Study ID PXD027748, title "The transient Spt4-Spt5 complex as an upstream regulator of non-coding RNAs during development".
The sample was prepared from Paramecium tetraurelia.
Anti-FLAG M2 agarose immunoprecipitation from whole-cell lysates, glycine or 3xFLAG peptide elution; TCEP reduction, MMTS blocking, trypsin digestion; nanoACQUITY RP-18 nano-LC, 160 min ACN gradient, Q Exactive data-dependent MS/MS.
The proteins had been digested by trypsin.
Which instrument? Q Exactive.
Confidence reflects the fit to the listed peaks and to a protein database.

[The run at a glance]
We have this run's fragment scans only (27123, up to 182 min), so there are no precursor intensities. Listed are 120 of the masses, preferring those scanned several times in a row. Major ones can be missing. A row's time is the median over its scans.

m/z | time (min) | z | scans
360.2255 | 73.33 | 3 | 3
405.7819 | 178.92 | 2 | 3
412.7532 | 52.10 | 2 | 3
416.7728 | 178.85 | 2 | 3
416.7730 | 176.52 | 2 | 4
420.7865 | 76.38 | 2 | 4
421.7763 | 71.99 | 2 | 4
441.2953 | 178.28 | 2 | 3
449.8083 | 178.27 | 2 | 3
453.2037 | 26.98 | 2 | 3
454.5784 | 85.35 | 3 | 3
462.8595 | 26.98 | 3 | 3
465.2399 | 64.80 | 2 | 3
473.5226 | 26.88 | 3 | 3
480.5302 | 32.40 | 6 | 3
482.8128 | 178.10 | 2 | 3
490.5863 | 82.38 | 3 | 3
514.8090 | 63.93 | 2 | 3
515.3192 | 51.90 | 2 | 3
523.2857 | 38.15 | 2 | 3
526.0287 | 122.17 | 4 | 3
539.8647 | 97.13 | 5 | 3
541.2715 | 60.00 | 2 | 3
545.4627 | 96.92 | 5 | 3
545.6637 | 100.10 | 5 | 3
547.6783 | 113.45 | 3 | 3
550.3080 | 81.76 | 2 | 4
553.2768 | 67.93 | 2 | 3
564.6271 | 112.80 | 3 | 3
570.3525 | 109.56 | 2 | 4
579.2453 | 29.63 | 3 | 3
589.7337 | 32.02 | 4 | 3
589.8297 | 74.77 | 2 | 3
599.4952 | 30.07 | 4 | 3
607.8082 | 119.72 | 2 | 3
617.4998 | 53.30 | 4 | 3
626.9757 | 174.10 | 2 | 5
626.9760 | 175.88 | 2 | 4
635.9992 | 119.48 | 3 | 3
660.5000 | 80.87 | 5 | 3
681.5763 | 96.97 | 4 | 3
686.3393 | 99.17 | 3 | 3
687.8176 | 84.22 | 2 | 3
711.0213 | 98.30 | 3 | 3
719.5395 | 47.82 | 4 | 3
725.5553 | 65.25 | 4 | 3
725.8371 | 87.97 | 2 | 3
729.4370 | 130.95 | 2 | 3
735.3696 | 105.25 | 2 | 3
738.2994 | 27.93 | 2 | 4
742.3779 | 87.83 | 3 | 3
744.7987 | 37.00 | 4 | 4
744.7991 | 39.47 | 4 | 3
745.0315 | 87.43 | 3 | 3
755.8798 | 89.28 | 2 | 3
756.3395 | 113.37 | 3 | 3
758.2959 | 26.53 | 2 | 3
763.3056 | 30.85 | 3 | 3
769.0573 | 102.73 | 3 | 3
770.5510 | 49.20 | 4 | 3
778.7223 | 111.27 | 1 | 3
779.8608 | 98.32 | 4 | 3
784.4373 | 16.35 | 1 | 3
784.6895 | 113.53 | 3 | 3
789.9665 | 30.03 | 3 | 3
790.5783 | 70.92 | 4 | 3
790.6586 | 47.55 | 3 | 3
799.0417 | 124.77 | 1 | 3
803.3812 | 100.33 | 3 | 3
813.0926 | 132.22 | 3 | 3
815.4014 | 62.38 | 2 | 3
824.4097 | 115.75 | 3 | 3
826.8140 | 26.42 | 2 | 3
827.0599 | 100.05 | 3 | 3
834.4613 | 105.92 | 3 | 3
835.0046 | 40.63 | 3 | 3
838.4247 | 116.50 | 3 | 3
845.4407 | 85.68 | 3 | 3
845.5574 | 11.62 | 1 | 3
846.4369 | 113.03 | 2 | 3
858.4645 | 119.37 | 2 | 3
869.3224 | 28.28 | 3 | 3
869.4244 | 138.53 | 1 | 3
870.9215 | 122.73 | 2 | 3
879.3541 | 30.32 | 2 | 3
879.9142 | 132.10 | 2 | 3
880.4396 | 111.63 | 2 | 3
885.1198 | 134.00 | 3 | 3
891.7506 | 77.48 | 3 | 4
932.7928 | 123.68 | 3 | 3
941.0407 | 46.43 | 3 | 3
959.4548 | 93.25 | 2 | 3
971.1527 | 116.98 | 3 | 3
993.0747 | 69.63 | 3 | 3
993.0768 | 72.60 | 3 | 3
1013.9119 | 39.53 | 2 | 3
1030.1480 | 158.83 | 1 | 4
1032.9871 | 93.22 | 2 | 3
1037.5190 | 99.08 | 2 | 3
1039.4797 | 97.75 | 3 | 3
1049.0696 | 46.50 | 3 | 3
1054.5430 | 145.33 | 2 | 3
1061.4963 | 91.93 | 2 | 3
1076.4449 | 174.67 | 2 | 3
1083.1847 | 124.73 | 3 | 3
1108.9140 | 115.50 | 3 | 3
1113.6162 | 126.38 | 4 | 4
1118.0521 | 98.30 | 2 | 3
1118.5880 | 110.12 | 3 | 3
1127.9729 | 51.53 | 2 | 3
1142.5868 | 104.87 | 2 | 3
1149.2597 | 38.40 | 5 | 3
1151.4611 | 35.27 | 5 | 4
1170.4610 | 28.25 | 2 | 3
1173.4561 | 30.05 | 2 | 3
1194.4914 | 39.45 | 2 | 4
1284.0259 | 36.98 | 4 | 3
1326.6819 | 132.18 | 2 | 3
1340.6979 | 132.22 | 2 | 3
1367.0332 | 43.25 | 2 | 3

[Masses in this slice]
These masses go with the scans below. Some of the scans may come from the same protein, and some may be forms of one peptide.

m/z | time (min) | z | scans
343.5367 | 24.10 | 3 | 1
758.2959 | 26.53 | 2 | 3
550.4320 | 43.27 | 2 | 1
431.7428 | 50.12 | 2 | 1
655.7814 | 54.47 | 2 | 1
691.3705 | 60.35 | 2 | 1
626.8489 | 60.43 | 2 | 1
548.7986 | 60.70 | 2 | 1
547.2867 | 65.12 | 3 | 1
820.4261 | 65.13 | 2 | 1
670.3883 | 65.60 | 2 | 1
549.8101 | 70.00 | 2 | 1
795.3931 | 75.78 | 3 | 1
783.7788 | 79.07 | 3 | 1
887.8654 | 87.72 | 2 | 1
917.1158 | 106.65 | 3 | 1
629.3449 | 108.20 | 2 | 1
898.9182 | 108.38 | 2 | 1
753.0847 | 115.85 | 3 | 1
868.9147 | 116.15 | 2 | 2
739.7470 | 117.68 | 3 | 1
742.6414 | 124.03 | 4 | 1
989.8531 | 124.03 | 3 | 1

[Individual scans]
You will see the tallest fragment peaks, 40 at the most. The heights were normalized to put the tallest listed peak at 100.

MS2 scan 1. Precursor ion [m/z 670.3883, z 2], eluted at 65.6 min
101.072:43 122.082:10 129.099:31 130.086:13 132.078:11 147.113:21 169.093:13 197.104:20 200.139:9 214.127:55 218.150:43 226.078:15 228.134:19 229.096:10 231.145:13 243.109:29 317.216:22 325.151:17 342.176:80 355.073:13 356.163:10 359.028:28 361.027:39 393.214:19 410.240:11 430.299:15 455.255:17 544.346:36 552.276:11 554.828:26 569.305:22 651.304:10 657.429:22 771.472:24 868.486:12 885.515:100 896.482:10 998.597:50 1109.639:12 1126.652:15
What each peak is: 101.072 imm. Q, 130.086 y1-NH3, 147.113 y1, 200.139 y2-H2O, 218.150 y2, 228.134 int IN, 243.109 int NQ, 317.216 y3, 325.151 b3-NH3, 342.176 b3, 430.299 y4, 455.255 b4, 544.346 y5, 552.276 b5-NH3, 569.305 b5, 657.429 y6, 771.472 y7, 868.486 y8-NH3, 885.515 y8, 998.597 y9, 1109.639 y10-NH3, 1126.652 y10
Sequences that fit:
1. VNQINNINLVAK - almost certain
Protein: Ribosomal eL28/Mak16 domain-containing protein (GSPATT00017032001, A0DHZ4)

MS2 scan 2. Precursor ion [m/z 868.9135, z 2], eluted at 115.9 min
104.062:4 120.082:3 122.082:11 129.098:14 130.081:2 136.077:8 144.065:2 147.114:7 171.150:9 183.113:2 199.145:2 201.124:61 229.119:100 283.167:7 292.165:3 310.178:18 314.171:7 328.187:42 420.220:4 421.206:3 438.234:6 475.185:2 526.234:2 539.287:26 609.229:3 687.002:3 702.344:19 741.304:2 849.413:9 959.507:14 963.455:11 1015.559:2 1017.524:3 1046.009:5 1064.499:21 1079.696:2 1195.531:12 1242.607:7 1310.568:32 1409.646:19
What each peak is: 120.082 imm. F, 136.077 imm. Y, 147.114 y1, 171.150 int VV-CO, 199.145 int VV, 201.124 a2, 229.119 b2, 292.165 y2-H2O, 310.178 y2, 314.171 int VVD, 328.187 b3, 421.206 y3-NH3, 438.234 y3, 539.287 y4, 702.344 y5, 849.413 y6, 963.455 y7, 1064.499 y8, 1195.531 y9, 1310.568 y10, 1409.646 y11
Sequences that fit:
1. DLVVDMTNFYTQYK - almost certain
Protein: succinate dehydrogenase (GSPATT00018337001, A0DM52)

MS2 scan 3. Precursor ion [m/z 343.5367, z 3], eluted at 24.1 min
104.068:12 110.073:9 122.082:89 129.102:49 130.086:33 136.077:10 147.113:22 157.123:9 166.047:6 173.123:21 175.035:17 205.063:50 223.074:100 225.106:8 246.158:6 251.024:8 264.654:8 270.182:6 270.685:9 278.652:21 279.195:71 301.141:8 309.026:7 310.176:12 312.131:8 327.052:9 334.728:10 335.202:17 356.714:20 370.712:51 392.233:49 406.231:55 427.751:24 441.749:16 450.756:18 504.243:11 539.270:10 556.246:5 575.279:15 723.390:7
What each peak is: 129.102 y1-H2O, 130.086 y1-NH3, 147.113 y1, 278.652 b4^2+, 370.712 b6^2+, 406.231 b7^2+, 441.749 b8^2+, 539.270 b4-NH3, 723.390 b6-NH3
Sequences that fit:
1. RRNELAAAK - almost certain
Protein: Ribosomal eL28/Mak16 domain-containing protein (GSPATT00017032001, A0DHZ4)

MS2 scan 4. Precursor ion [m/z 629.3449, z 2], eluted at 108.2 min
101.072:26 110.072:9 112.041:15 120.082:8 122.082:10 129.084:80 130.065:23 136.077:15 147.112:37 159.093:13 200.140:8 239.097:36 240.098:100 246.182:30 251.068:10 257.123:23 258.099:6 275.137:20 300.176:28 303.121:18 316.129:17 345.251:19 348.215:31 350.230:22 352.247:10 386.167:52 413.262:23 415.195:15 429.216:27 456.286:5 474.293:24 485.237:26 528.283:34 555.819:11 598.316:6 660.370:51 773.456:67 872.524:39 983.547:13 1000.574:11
What each peak is: 101.072 imm. Q, 147.112 y1, 159.093 imm. W, 240.098 b2-H2O, 246.182 y2, 257.123 int QQ, 316.129 int WE, 345.251 y3, 386.167 b3, 415.195 int WEV, 429.216 int LWE, 456.286 y4-H2O, 474.293 y4, 485.237 b4, 528.283 int VLWE, 555.819 y9-H2O^2+, 598.316 b5, 660.370 y5, 773.456 y6, 872.524 y7, 983.547 y8-NH3, 1000.574 y8
Sequences that fit:
1. [+42.0106]-SQQVLWEVVK - almost certain
Protein: a variant or close relative of Ribosomal eL28/Mak16 domain-containing protein (GSPATT00017032001, A0DHZ4)

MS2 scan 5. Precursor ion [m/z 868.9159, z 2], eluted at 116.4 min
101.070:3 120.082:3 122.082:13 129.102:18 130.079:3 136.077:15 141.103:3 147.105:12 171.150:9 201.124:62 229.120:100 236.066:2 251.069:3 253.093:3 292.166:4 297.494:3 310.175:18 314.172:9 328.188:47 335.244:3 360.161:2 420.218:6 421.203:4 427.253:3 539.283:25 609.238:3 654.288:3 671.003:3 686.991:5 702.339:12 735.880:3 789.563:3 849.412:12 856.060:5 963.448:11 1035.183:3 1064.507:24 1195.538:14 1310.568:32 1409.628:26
The same precursor as scan 2. The peaks in common include that scan's y4, y5, y6, y7, y8, y9, y10 and y11.
What each peak is: 101.070 imm. Q, 120.082 imm. F, 129.102 y1-H2O, 136.077 imm. Y, 201.124 a2, 229.120 b2, 292.166 y2-H2O, 310.175 y2, 314.172 int VVD, 328.188 b3, 421.203 y3-NH3, 427.253 b4, 539.283 y4, 702.339 y5, 849.412 y6, 963.448 y7, 1064.507 y8, 1195.538 y9, 1310.568 y10, 1409.628 y11
Sequences that fit:
1. DLVVDMTNFYTQYK - almost certain
Protein: succinate dehydrogenase (GSPATT00018337001, A0DM52)

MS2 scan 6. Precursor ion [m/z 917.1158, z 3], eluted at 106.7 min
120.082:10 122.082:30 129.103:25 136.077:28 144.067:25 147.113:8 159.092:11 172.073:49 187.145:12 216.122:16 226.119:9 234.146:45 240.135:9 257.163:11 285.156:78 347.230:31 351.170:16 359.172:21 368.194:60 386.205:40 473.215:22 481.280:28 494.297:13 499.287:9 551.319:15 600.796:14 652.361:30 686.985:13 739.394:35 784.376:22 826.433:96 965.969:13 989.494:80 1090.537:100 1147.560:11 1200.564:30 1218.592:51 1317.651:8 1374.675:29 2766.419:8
What each peak is: 120.082 imm. F, 129.103 y1-H2O, 136.077 imm. Y, 147.113 y1, 172.073 b2, 234.146 y2, 257.163 a3, 285.156 b3, 347.230 y3, 359.172 int PFN, 368.194 b4-H2O, 386.205 b4, 473.215 int PFNN, 481.280 b5-H2O, 494.297 y4, 499.287 b5, 551.319 y5, 600.796 y11-H2O^2+, 652.361 y6, 739.394 y7, 784.376 b8-H2O, 826.433 y8, 965.969 y18-NH3^2+, 989.494 y9, 1090.537 y10, 1218.592 y11, 1317.651 y12, 1374.675 y13
Sequences that fit:
1. NGLTLSTDPFNNTGVQTYSSTGFISK - almost certain
Protein: Ribosomal eL28/Mak16 domain-containing protein (GSPATT00017032001, A0DHZ4)

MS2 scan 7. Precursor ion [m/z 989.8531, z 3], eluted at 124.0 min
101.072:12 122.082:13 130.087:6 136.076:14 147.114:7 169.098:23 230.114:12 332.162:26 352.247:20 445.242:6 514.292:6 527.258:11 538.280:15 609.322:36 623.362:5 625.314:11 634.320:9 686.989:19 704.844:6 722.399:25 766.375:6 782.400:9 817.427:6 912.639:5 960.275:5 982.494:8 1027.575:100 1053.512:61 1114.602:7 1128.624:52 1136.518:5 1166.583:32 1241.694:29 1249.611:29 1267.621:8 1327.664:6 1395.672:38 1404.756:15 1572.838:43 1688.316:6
What each peak is: 101.072 imm. Q, 130.087 y1-NH3, 136.076 imm. Y, 147.114 y1, 169.098 int PA, 230.114 int TQ, 332.162 int PAY, 445.242 int PAYI, 514.292 y9^2+, 527.258 b10^2+, 538.280 b5, 609.322 b6, 623.362 y5, 625.314 b12-H2O^2+, 634.320 b12^2+, 722.399 b7, 782.400 b15^2+, 817.427 y7, 1027.575 y9, 1053.512 b10, 1128.624 y10, 1166.583 b11, 1241.694 y11, 1249.611 b12-H2O, 1267.621 b12, 1395.672 b13, 1404.756 y12, 1572.838 y14
Sequences that fit:
1. LACIHAIDTDLTQPAYITPLGHMFVVK - almost certain
Protein: succinate dehydrogenase (GSPATT00018337001, A0DM52)

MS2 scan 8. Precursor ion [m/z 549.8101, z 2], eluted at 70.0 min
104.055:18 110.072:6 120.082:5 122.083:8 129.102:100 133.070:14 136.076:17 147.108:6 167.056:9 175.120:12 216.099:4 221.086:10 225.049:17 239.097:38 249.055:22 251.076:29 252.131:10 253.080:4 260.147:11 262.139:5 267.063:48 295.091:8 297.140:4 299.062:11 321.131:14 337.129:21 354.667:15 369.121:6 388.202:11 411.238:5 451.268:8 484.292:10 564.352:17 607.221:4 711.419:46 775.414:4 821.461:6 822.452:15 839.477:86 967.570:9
What each peak is: 104.055 imm. M, 120.082 imm. F, 136.076 imm. Y, 175.120 y1, 260.147 b2, 388.202 b3, 451.268 y3, 484.292 y7^2+, 564.352 y4, 711.419 y5, 822.452 y6-NH3, 839.477 y6, 967.570 y7
Sequences that fit:
1. MKQFLIYR - almost certain
Protein: succinate dehydrogenase (GSPATT00018337001, A0DM52)

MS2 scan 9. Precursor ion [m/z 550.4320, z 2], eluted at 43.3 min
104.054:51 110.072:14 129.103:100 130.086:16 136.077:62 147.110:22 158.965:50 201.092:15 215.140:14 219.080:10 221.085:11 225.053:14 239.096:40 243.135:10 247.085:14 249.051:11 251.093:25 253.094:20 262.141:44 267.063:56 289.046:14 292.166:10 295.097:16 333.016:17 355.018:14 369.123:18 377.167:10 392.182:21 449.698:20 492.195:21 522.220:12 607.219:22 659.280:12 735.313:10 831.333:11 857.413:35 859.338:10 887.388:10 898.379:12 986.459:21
What each peak is: no assignments
Sequences that fit: no reliable match

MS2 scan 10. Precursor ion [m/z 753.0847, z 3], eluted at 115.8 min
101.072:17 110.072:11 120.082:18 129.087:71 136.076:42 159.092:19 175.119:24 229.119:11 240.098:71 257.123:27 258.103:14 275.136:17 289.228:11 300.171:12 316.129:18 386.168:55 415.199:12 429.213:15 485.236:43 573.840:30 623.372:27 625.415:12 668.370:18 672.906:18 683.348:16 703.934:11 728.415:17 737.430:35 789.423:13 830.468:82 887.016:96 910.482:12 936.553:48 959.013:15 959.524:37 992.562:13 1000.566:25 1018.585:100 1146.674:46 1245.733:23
Compared with scan 4, the neutral mass is about 999.56 Da heavier. Recurring here: scan 4's b3 and b4. Shifted by that mass: scan 4's y1 to 1146.674 (y10 here), y2 to 1245.733 (y11 here).
What each peak is: 101.072 imm. Q, 120.082 imm. F, 159.092 imm. W, 175.119 y1, 229.119 int EV, 240.098 b2-H2O, 257.123 int QQ, 300.171 int LW, 316.129 int WE, 386.168 b3, 415.199 int WEV, 429.213 int LWE, 485.236 b4, 573.840 y10^2+, 623.372 y11^2+, 672.906 y12^2+, 728.415 y13-H2O^2+, 737.430 y13^2+, 789.423 b14-H2O^2+, 830.468 y14^2+, 887.016 y15^2+, 936.553 y16^2+, 1000.566 y17^2+, 1018.585 y9, 1146.674 y10, 1245.733 y11
Sequences that fit:
1. [+42.0106]-SQQVLWEVVKGNNAFLVKR - almost certain
Protein: a variant or close relative of Ribosomal eL28/Mak16 domain-containing protein (GSPATT00017032001, A0DHZ4)

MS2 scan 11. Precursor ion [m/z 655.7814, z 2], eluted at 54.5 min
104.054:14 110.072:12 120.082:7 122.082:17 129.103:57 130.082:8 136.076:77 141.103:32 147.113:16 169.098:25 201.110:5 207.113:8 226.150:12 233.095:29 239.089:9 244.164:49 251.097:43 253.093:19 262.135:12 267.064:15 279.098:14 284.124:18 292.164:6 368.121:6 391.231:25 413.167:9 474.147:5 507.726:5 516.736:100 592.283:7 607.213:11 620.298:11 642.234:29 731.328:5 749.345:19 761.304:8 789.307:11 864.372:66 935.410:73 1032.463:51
What each peak is: 120.082 imm. F, 129.103 y1-H2O, 136.076 imm. Y, 141.103 int PA-CO, 147.113 y1, 169.098 int PA, 244.164 y2, 279.098 b2, 284.124 int DPA, 391.231 y3, 413.167 int PADE, 474.147 int DEND, 507.726 y9-H2O^2+, 516.736 y9^2+, 620.298 y5, 642.234 int PADEND, 731.328 y6-H2O, 749.345 y6, 864.372 y7, 935.410 y8, 1032.463 y9
Sequences that fit:
1. YDPADENDFPK - almost certain
Protein: succinate dehydrogenase (GSPATT00018337001, A0DM52)

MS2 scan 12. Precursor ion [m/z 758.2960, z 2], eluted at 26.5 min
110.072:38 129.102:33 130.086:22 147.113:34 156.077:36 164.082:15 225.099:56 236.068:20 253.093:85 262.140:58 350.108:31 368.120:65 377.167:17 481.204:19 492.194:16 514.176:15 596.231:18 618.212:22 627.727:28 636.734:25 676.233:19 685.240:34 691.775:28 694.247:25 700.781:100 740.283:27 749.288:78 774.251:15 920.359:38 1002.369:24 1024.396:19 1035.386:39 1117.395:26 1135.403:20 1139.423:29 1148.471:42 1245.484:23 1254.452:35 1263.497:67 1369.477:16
What each peak is: no assignments
Sequences that fit: no peptide assigned

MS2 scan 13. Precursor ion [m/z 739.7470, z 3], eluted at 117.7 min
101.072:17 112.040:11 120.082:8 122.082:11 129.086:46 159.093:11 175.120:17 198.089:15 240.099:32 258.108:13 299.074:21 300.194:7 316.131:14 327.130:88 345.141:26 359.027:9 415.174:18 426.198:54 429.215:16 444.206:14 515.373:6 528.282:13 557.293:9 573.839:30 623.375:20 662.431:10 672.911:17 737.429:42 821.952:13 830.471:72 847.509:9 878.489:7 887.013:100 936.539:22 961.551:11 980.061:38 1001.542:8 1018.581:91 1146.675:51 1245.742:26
What each peak is: 101.072 imm. Q, 120.082 imm. F, 159.093 imm. W, 175.120 y1, 258.108 int Q[+0.9840]Q, 316.131 int WE, 327.130 b3-H2O, 345.141 b3, 426.198 b4-H2O, 429.215 int LWE, 444.206 b4, 515.373 y4, 528.282 int VLWE, 557.293 b5, 573.839 y10^2+, 623.375 y11^2+, 662.431 y5, 672.911 y12^2+, 737.429 y13^2+, 821.952 y14-NH3^2+, 830.471 y14^2+, 847.509 y7, 878.489 y15-NH3^2+, 887.013 y15^2+, 936.539 y16^2+, 961.551 y8, 1001.542 y9-NH3, 1018.581 y9, 1146.675 y10, 1245.742 y11
Sequences that fit:
1. SQ[+0.9840]QVLWEVVKGNNAFLVKR via the M+1 peak - about even
2. SQQ[+0.9840]VLWEVVKGNNAFLVKR via the M+1 peak - less likely
Protein: a variant or close relative of Ribosomal eL28/Mak16 domain-containing protein (GSPATT00017032001, A0DHZ4)

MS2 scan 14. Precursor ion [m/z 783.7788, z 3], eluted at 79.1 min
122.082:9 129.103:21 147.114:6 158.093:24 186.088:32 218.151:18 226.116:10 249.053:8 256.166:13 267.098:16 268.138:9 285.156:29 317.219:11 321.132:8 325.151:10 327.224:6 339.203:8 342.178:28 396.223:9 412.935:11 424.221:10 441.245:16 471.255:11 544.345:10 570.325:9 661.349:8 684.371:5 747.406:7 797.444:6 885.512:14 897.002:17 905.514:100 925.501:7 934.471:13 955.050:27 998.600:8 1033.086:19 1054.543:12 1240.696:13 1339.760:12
Against scan 1, the neutral mass is about 1009.55 Da heavier. Recurring here: that scan's y1, y2, y3, y5, y8 and y9.
What each peak is: 129.103 y1-H2O, 147.114 y1, 158.093 a2, 186.088 b2, 218.151 y2, 256.166 int VGV, 285.156 b3, 317.219 y3, 325.151 b4-NH3, 342.178 b4, 424.221 b5-NH3, 441.245 b5, 471.255 int PTSGK, 544.345 y5, 570.325 int PTSGKV, 885.512 y8, 897.002 y17-NH3^2+, 905.514 y17^2+, 955.050 y18^2+, 998.600 y9, 1033.086 y20^2+, 1240.696 y11, 1339.760 y12
Sequences that fit:
1. NAVGVVPTSGKVNQINNINLVAK - almost certain
Protein: Ribosomal eL28/Mak16 domain-containing protein (GSPATT00017032001, A0DHZ4)

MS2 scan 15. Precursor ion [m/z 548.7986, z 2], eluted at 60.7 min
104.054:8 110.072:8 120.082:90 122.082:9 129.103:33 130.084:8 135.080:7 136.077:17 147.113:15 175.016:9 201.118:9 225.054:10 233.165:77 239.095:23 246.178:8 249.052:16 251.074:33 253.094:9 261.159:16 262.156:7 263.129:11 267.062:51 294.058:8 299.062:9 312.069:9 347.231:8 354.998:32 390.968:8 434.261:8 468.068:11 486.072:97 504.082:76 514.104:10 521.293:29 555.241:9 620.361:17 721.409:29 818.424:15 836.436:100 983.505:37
What each peak is: 120.082 imm. F, 129.103 y1-H2O, 147.113 y1, 233.165 a2, 261.159 b2, 347.231 y3, 434.261 y4, 521.293 y5, 620.361 y6, 721.409 y7, 818.424 y8-H2O, 836.436 y8, 983.505 y9
Sequences that fit:
1. LFDTVSSTVK - almost certain
Protein: succinate dehydrogenase (GSPATT00018337001, A0DM52)

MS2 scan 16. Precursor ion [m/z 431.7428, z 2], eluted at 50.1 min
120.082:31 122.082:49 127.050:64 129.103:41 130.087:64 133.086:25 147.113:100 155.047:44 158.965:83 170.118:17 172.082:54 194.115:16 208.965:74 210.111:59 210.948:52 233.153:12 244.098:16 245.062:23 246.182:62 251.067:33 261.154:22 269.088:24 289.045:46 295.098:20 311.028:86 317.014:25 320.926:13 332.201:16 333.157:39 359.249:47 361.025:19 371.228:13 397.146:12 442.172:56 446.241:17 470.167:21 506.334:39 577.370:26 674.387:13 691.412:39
What each peak is: 120.082 imm. F, 129.103 y1-H2O, 130.087 y1-NH3, 147.113 y1, 155.047 b2-NH3, 246.182 y2, 269.088 b3-NH3, 333.157 int NAF, 446.241 int NAFL, 506.334 y4, 577.370 y5, 674.387 y6-NH3, 691.412 y6
Sequences that fit:
1. GNNAFLVK - almost certain
Protein: Ribosomal eL28/Mak16 domain-containing protein (GSPATT00017032001, A0DHZ4)

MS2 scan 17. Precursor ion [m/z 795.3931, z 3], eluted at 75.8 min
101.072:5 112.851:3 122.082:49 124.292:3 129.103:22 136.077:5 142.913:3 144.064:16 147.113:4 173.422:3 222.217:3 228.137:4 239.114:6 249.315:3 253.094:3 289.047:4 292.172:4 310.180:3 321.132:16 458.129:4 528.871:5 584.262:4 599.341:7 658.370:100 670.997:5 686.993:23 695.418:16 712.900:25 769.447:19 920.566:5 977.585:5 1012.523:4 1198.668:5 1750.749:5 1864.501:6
What each peak is: 101.072 imm. Q, 136.077 imm. Y, 458.129 b4-H2O, 599.341 y11^2+, 695.418 y6, 712.900 y13^2+, 769.447 y14^2+, 920.566 y8, 977.585 y9, 1012.523 y18^2+
Sequences that fit:
1. ECQDEQNINLGYGPKPVNLPR - highly likely
Protein: DNA replication licensing factor MCM5 (GSPATT00025390001, A0EBI9)

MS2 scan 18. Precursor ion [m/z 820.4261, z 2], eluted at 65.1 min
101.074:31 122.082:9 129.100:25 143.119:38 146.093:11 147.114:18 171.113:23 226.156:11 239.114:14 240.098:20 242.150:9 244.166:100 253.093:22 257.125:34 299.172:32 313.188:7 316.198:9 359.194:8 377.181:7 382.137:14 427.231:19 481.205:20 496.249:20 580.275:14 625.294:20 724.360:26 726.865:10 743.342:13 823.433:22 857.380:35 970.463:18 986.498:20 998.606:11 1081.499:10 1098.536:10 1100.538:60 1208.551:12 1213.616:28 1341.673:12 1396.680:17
What each peak is: 143.119 a2, 147.114 y1, 171.113 b2, 226.156 y2-H2O, 242.150 int IQ, 244.166 y2, 253.093 int HD, 257.125 int QQ, 299.172 b3, 359.194 y3, 377.181 int NYV, 382.137 int EHD, 427.231 b4, 481.205 int VEHD, 496.249 y4, 625.294 y5, 724.360 y6, 726.865 y12-NH3^2+, 823.433 y7, 986.498 y8, 1100.538 y9, 1213.616 y10, 1341.673 y11, 1396.680 b12
Sequences that fit:
1. GIQQINYVVEHDPK - almost certain
Protein: succinate dehydrogenase (GSPATT00018337001, A0DM52)

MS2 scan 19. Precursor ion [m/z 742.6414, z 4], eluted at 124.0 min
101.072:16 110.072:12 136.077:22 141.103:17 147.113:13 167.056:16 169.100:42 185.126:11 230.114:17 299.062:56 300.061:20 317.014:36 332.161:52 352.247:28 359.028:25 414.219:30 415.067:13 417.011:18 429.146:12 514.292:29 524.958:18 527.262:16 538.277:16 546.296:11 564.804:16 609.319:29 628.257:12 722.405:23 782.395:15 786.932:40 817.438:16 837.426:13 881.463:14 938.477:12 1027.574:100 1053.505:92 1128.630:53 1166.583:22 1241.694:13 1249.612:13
The same neutral mass as scan 7, at another charge and at about the same time. The peaks in common include scan 7's b11, b15^2+, y1, y7, y9, y9^2+, y10 and y11.
What each peak is: 101.072 imm. Q, 110.072 imm. H, 136.077 imm. Y, 147.113 y1, 185.126 b2, 230.114 int TQ, 332.161 int PAY, 514.292 y9^2+, 524.958 y14^3+, 527.262 b10^2+, 538.277 b5, 546.296 int PAYIT, 564.804 y10^2+, 609.319 b6, 722.405 b7, 782.395 b15^2+, 786.932 y14^2+, 817.438 y7, 837.426 b8, 938.477 b9, 1027.574 y9, 1053.505 b10, 1128.630 y10, 1166.583 b11, 1241.694 y11, 1249.612 b12-H2O
Sequences that fit:
1. LACIHAIDTDLTQPAYITPLGHMFVVK - almost certain
Protein: succinate dehydrogenase (GSPATT00018337001, A0DM52)

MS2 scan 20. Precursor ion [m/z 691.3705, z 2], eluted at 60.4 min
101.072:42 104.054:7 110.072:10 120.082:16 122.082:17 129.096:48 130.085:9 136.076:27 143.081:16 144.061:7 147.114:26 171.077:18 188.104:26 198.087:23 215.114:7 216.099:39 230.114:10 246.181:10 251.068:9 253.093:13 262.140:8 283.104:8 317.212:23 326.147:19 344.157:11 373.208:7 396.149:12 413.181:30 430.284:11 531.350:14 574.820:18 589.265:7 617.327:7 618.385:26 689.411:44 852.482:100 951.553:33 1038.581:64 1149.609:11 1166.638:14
What each peak is: 101.072 imm. Q, 130.085 y1-NH3, 136.076 imm. Y, 147.114 y1, 188.104 a2, 198.087 b2-H2O, 216.099 b2, 230.114 int TQ, 246.181 y2, 317.212 y3, 326.147 b3-H2O, 344.157 b3, 373.208 int ASTL, 413.181 b4-H2O, 531.350 y5, 574.820 y11-H2O^2+, 618.385 y6, 689.411 y7, 852.482 y8, 951.553 y9, 1038.581 y10, 1149.609 y11-NH3, 1166.638 y11
Sequences that fit:
1. NTQSVYASTLAVK - almost certain
Protein: Ribosomal eL28/Mak16 domain-containing protein (GSPATT00017032001, A0DHZ4)

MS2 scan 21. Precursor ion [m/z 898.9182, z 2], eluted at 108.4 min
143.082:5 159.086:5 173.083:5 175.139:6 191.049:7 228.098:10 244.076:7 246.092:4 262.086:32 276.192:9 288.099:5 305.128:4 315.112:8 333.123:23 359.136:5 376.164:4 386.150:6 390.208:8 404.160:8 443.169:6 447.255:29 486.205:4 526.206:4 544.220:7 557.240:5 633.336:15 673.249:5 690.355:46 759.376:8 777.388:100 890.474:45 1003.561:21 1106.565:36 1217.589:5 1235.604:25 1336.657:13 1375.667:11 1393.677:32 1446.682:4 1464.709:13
What each peak is: no assignments
Sequences that fit: unknown

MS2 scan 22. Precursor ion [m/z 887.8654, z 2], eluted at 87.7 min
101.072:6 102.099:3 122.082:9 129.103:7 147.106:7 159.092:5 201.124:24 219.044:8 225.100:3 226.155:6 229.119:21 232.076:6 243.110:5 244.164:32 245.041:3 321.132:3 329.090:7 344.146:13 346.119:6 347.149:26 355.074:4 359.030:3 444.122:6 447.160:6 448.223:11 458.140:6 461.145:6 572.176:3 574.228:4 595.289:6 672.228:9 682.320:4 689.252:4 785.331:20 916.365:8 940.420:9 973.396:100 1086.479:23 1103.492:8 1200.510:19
What each peak is: 101.072 imm. Q, 129.103 y1-H2O, 201.124 a2, 219.044 int DC, 226.155 y2-H2O, 229.119 b2, 232.076 int CQ, 243.110 int QN, 244.164 y2, 344.146 b3, 346.119 int CQN, 447.160 b4, 448.223 y4, 461.145 int DCQN, 595.289 y5, 672.228 b6-NH3, 682.320 y6, 689.252 b6, 785.331 y7, 916.365 y8, 973.396 y9, 1086.479 y10, 1200.510 y11
Sequences that fit:
1. VEDCQNIGMCSFTCPK - almost certain
Protein: succinate dehydrogenase (GSPATT00018337001, A0DM52)

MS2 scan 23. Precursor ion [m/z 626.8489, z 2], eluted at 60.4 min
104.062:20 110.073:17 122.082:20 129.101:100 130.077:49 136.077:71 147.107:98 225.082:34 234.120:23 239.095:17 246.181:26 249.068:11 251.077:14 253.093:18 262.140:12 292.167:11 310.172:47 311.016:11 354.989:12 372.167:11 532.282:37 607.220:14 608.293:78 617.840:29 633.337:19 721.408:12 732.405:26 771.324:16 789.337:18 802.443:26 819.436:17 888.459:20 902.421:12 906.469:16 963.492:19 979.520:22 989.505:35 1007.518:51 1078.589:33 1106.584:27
What each peak is: 129.101 y1-H2O, 246.181 y2, 532.282 b4, 617.840 prec-H2O^2+, 633.337 b5, 721.408 y7, 732.405 b6, 819.436 b7, 888.459 b8-H2O, 906.469 b8, 979.520 a9, 989.505 b9-H2O, 1007.518 b9, 1078.589 y10-H2O, 1106.584 b10
Sequences that fit:
1. RLFDTVSSTVK - almost certain
Protein: succinate dehydrogenase (GSPATT00018337001, A0DM52)

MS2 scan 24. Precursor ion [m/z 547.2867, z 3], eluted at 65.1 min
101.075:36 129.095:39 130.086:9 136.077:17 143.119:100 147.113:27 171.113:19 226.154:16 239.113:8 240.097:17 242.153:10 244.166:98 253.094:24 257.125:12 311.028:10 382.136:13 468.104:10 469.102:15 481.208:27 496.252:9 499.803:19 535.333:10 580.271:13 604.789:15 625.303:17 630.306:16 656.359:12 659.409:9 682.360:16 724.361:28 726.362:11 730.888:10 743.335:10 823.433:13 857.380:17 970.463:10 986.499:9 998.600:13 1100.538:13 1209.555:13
Same neutral mass as scan 18, in a different charge state and at about the same time. Recurring here: that scan's y1, y2, y4, y5, y6, y7, y8 and y9.
What each peak is: 130.086 y1-NH3, 136.077 imm. Y, 143.119 a2, 147.113 y1, 171.113 b2, 226.154 y2-H2O, 242.153 int IQ, 244.166 y2, 253.094 int HD, 257.125 int QQ, 382.136 int EHD, 481.208 int VEHD, 496.252 y4, 625.303 y5, 724.361 y6, 726.362 y12-H2O^2+, 823.433 y7, 986.499 y8, 1100.538 y9
Sequences that fit:
1. GIQQINYVVEHDPK - almost certain
Protein: succinate dehydrogenase (GSPATT00018337001, A0DM52)

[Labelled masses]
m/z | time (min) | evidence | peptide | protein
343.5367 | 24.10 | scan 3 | RRNELAAAK | Ribosomal eL28/Mak16 domain-containing protein (A0DHZ4)
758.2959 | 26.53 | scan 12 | unknown | -
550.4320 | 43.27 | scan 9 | unknown | -
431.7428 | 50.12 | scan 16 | GNNAFLVK | Ribosomal eL28/Mak16 domain-containing protein (A0DHZ4)
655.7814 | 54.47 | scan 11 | YDPADENDFPK | succinate dehydrogenase (A0DM52)
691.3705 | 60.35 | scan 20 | NTQSVYASTLAVK | Ribosomal eL28/Mak16 domain-containing protein (A0DHZ4)
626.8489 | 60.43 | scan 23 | RLFDTVSSTVK | succinate dehydrogenase (A0DM52)
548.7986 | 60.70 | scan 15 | LFDTVSSTVK | succinate dehydrogenase (A0DM52)
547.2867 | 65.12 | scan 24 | GIQQINYVVEHDPK | succinate dehydrogenase (A0DM52)
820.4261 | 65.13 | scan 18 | GIQQINYVVEHDPK | succinate dehydrogenase (A0DM52)
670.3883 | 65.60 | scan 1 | VNQINNINLVAK | Ribosomal eL28/Mak16 domain-containing protein (A0DHZ4)
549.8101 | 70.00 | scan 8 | MKQFLIYR | succinate dehydrogenase (A0DM52)
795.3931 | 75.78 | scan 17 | ECQDEQNINLGYGPKPVNLPR | DNA replication licensing factor MCM5 (A0EBI9)
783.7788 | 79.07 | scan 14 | NAVGVVPTSGKVNQINNINLVAK | Ribosomal eL28/Mak16 domain-containing protein (A0DHZ4)
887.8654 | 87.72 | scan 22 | VEDCQNIGMCSFTCPK | succinate dehydrogenase (A0DM52)
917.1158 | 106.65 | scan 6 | NGLTLSTDPFNNTGVQTYSSTGFISK | Ribosomal eL28/Mak16 domain-containing protein (A0DHZ4)
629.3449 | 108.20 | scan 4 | [+42.0106]-SQQVLWEVVK | a variant or close relative of Ribosomal eL28/Mak16 domain-containing protein (A0DHZ4)
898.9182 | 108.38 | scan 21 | unknown | -
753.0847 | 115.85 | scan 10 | [+42.0106]-SQQVLWEVVKGNNAFLVKR | a variant or close relative of Ribosomal eL28/Mak16 domain-containing protein (A0DHZ4)
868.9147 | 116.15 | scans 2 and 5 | DLVVDMTNFYTQYK | succinate dehydrogenase (A0DM52)
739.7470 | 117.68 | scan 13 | SQ[+0.9840]QVLWEVVKGNNAFLVKR via the M+1 peak (uncertain) | a variant or close relative of Ribosomal eL28/Mak16 domain-containing protein (A0DHZ4)
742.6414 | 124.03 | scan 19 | LACIHAIDTDLTQPAYITPLGHMFVVK | succinate dehydrogenase (A0DM52)
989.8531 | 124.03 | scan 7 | LACIHAIDTDLTQPAYITPLGHMFVVK | succinate dehydrogenase (A0DM52)

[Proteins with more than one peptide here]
- Scans 1, 3, 4, 6, 10, 13, 14, 16 and 20: 8 peptides of Ribosomal eL28/Mak16 domain-containing protein (GSPATT00017032001, A0DHZ4) or of its close relatives.
- Scans 2, 5, 7, 8, 11, 15, 18, 19, 22, 23 and 24: 8 peptides of succinate dehydrogenase (GSPATT00018337001, A0DM52). These scans cover residues 29-53, 62-80, 134-174 and 262-277 of its 305 residues.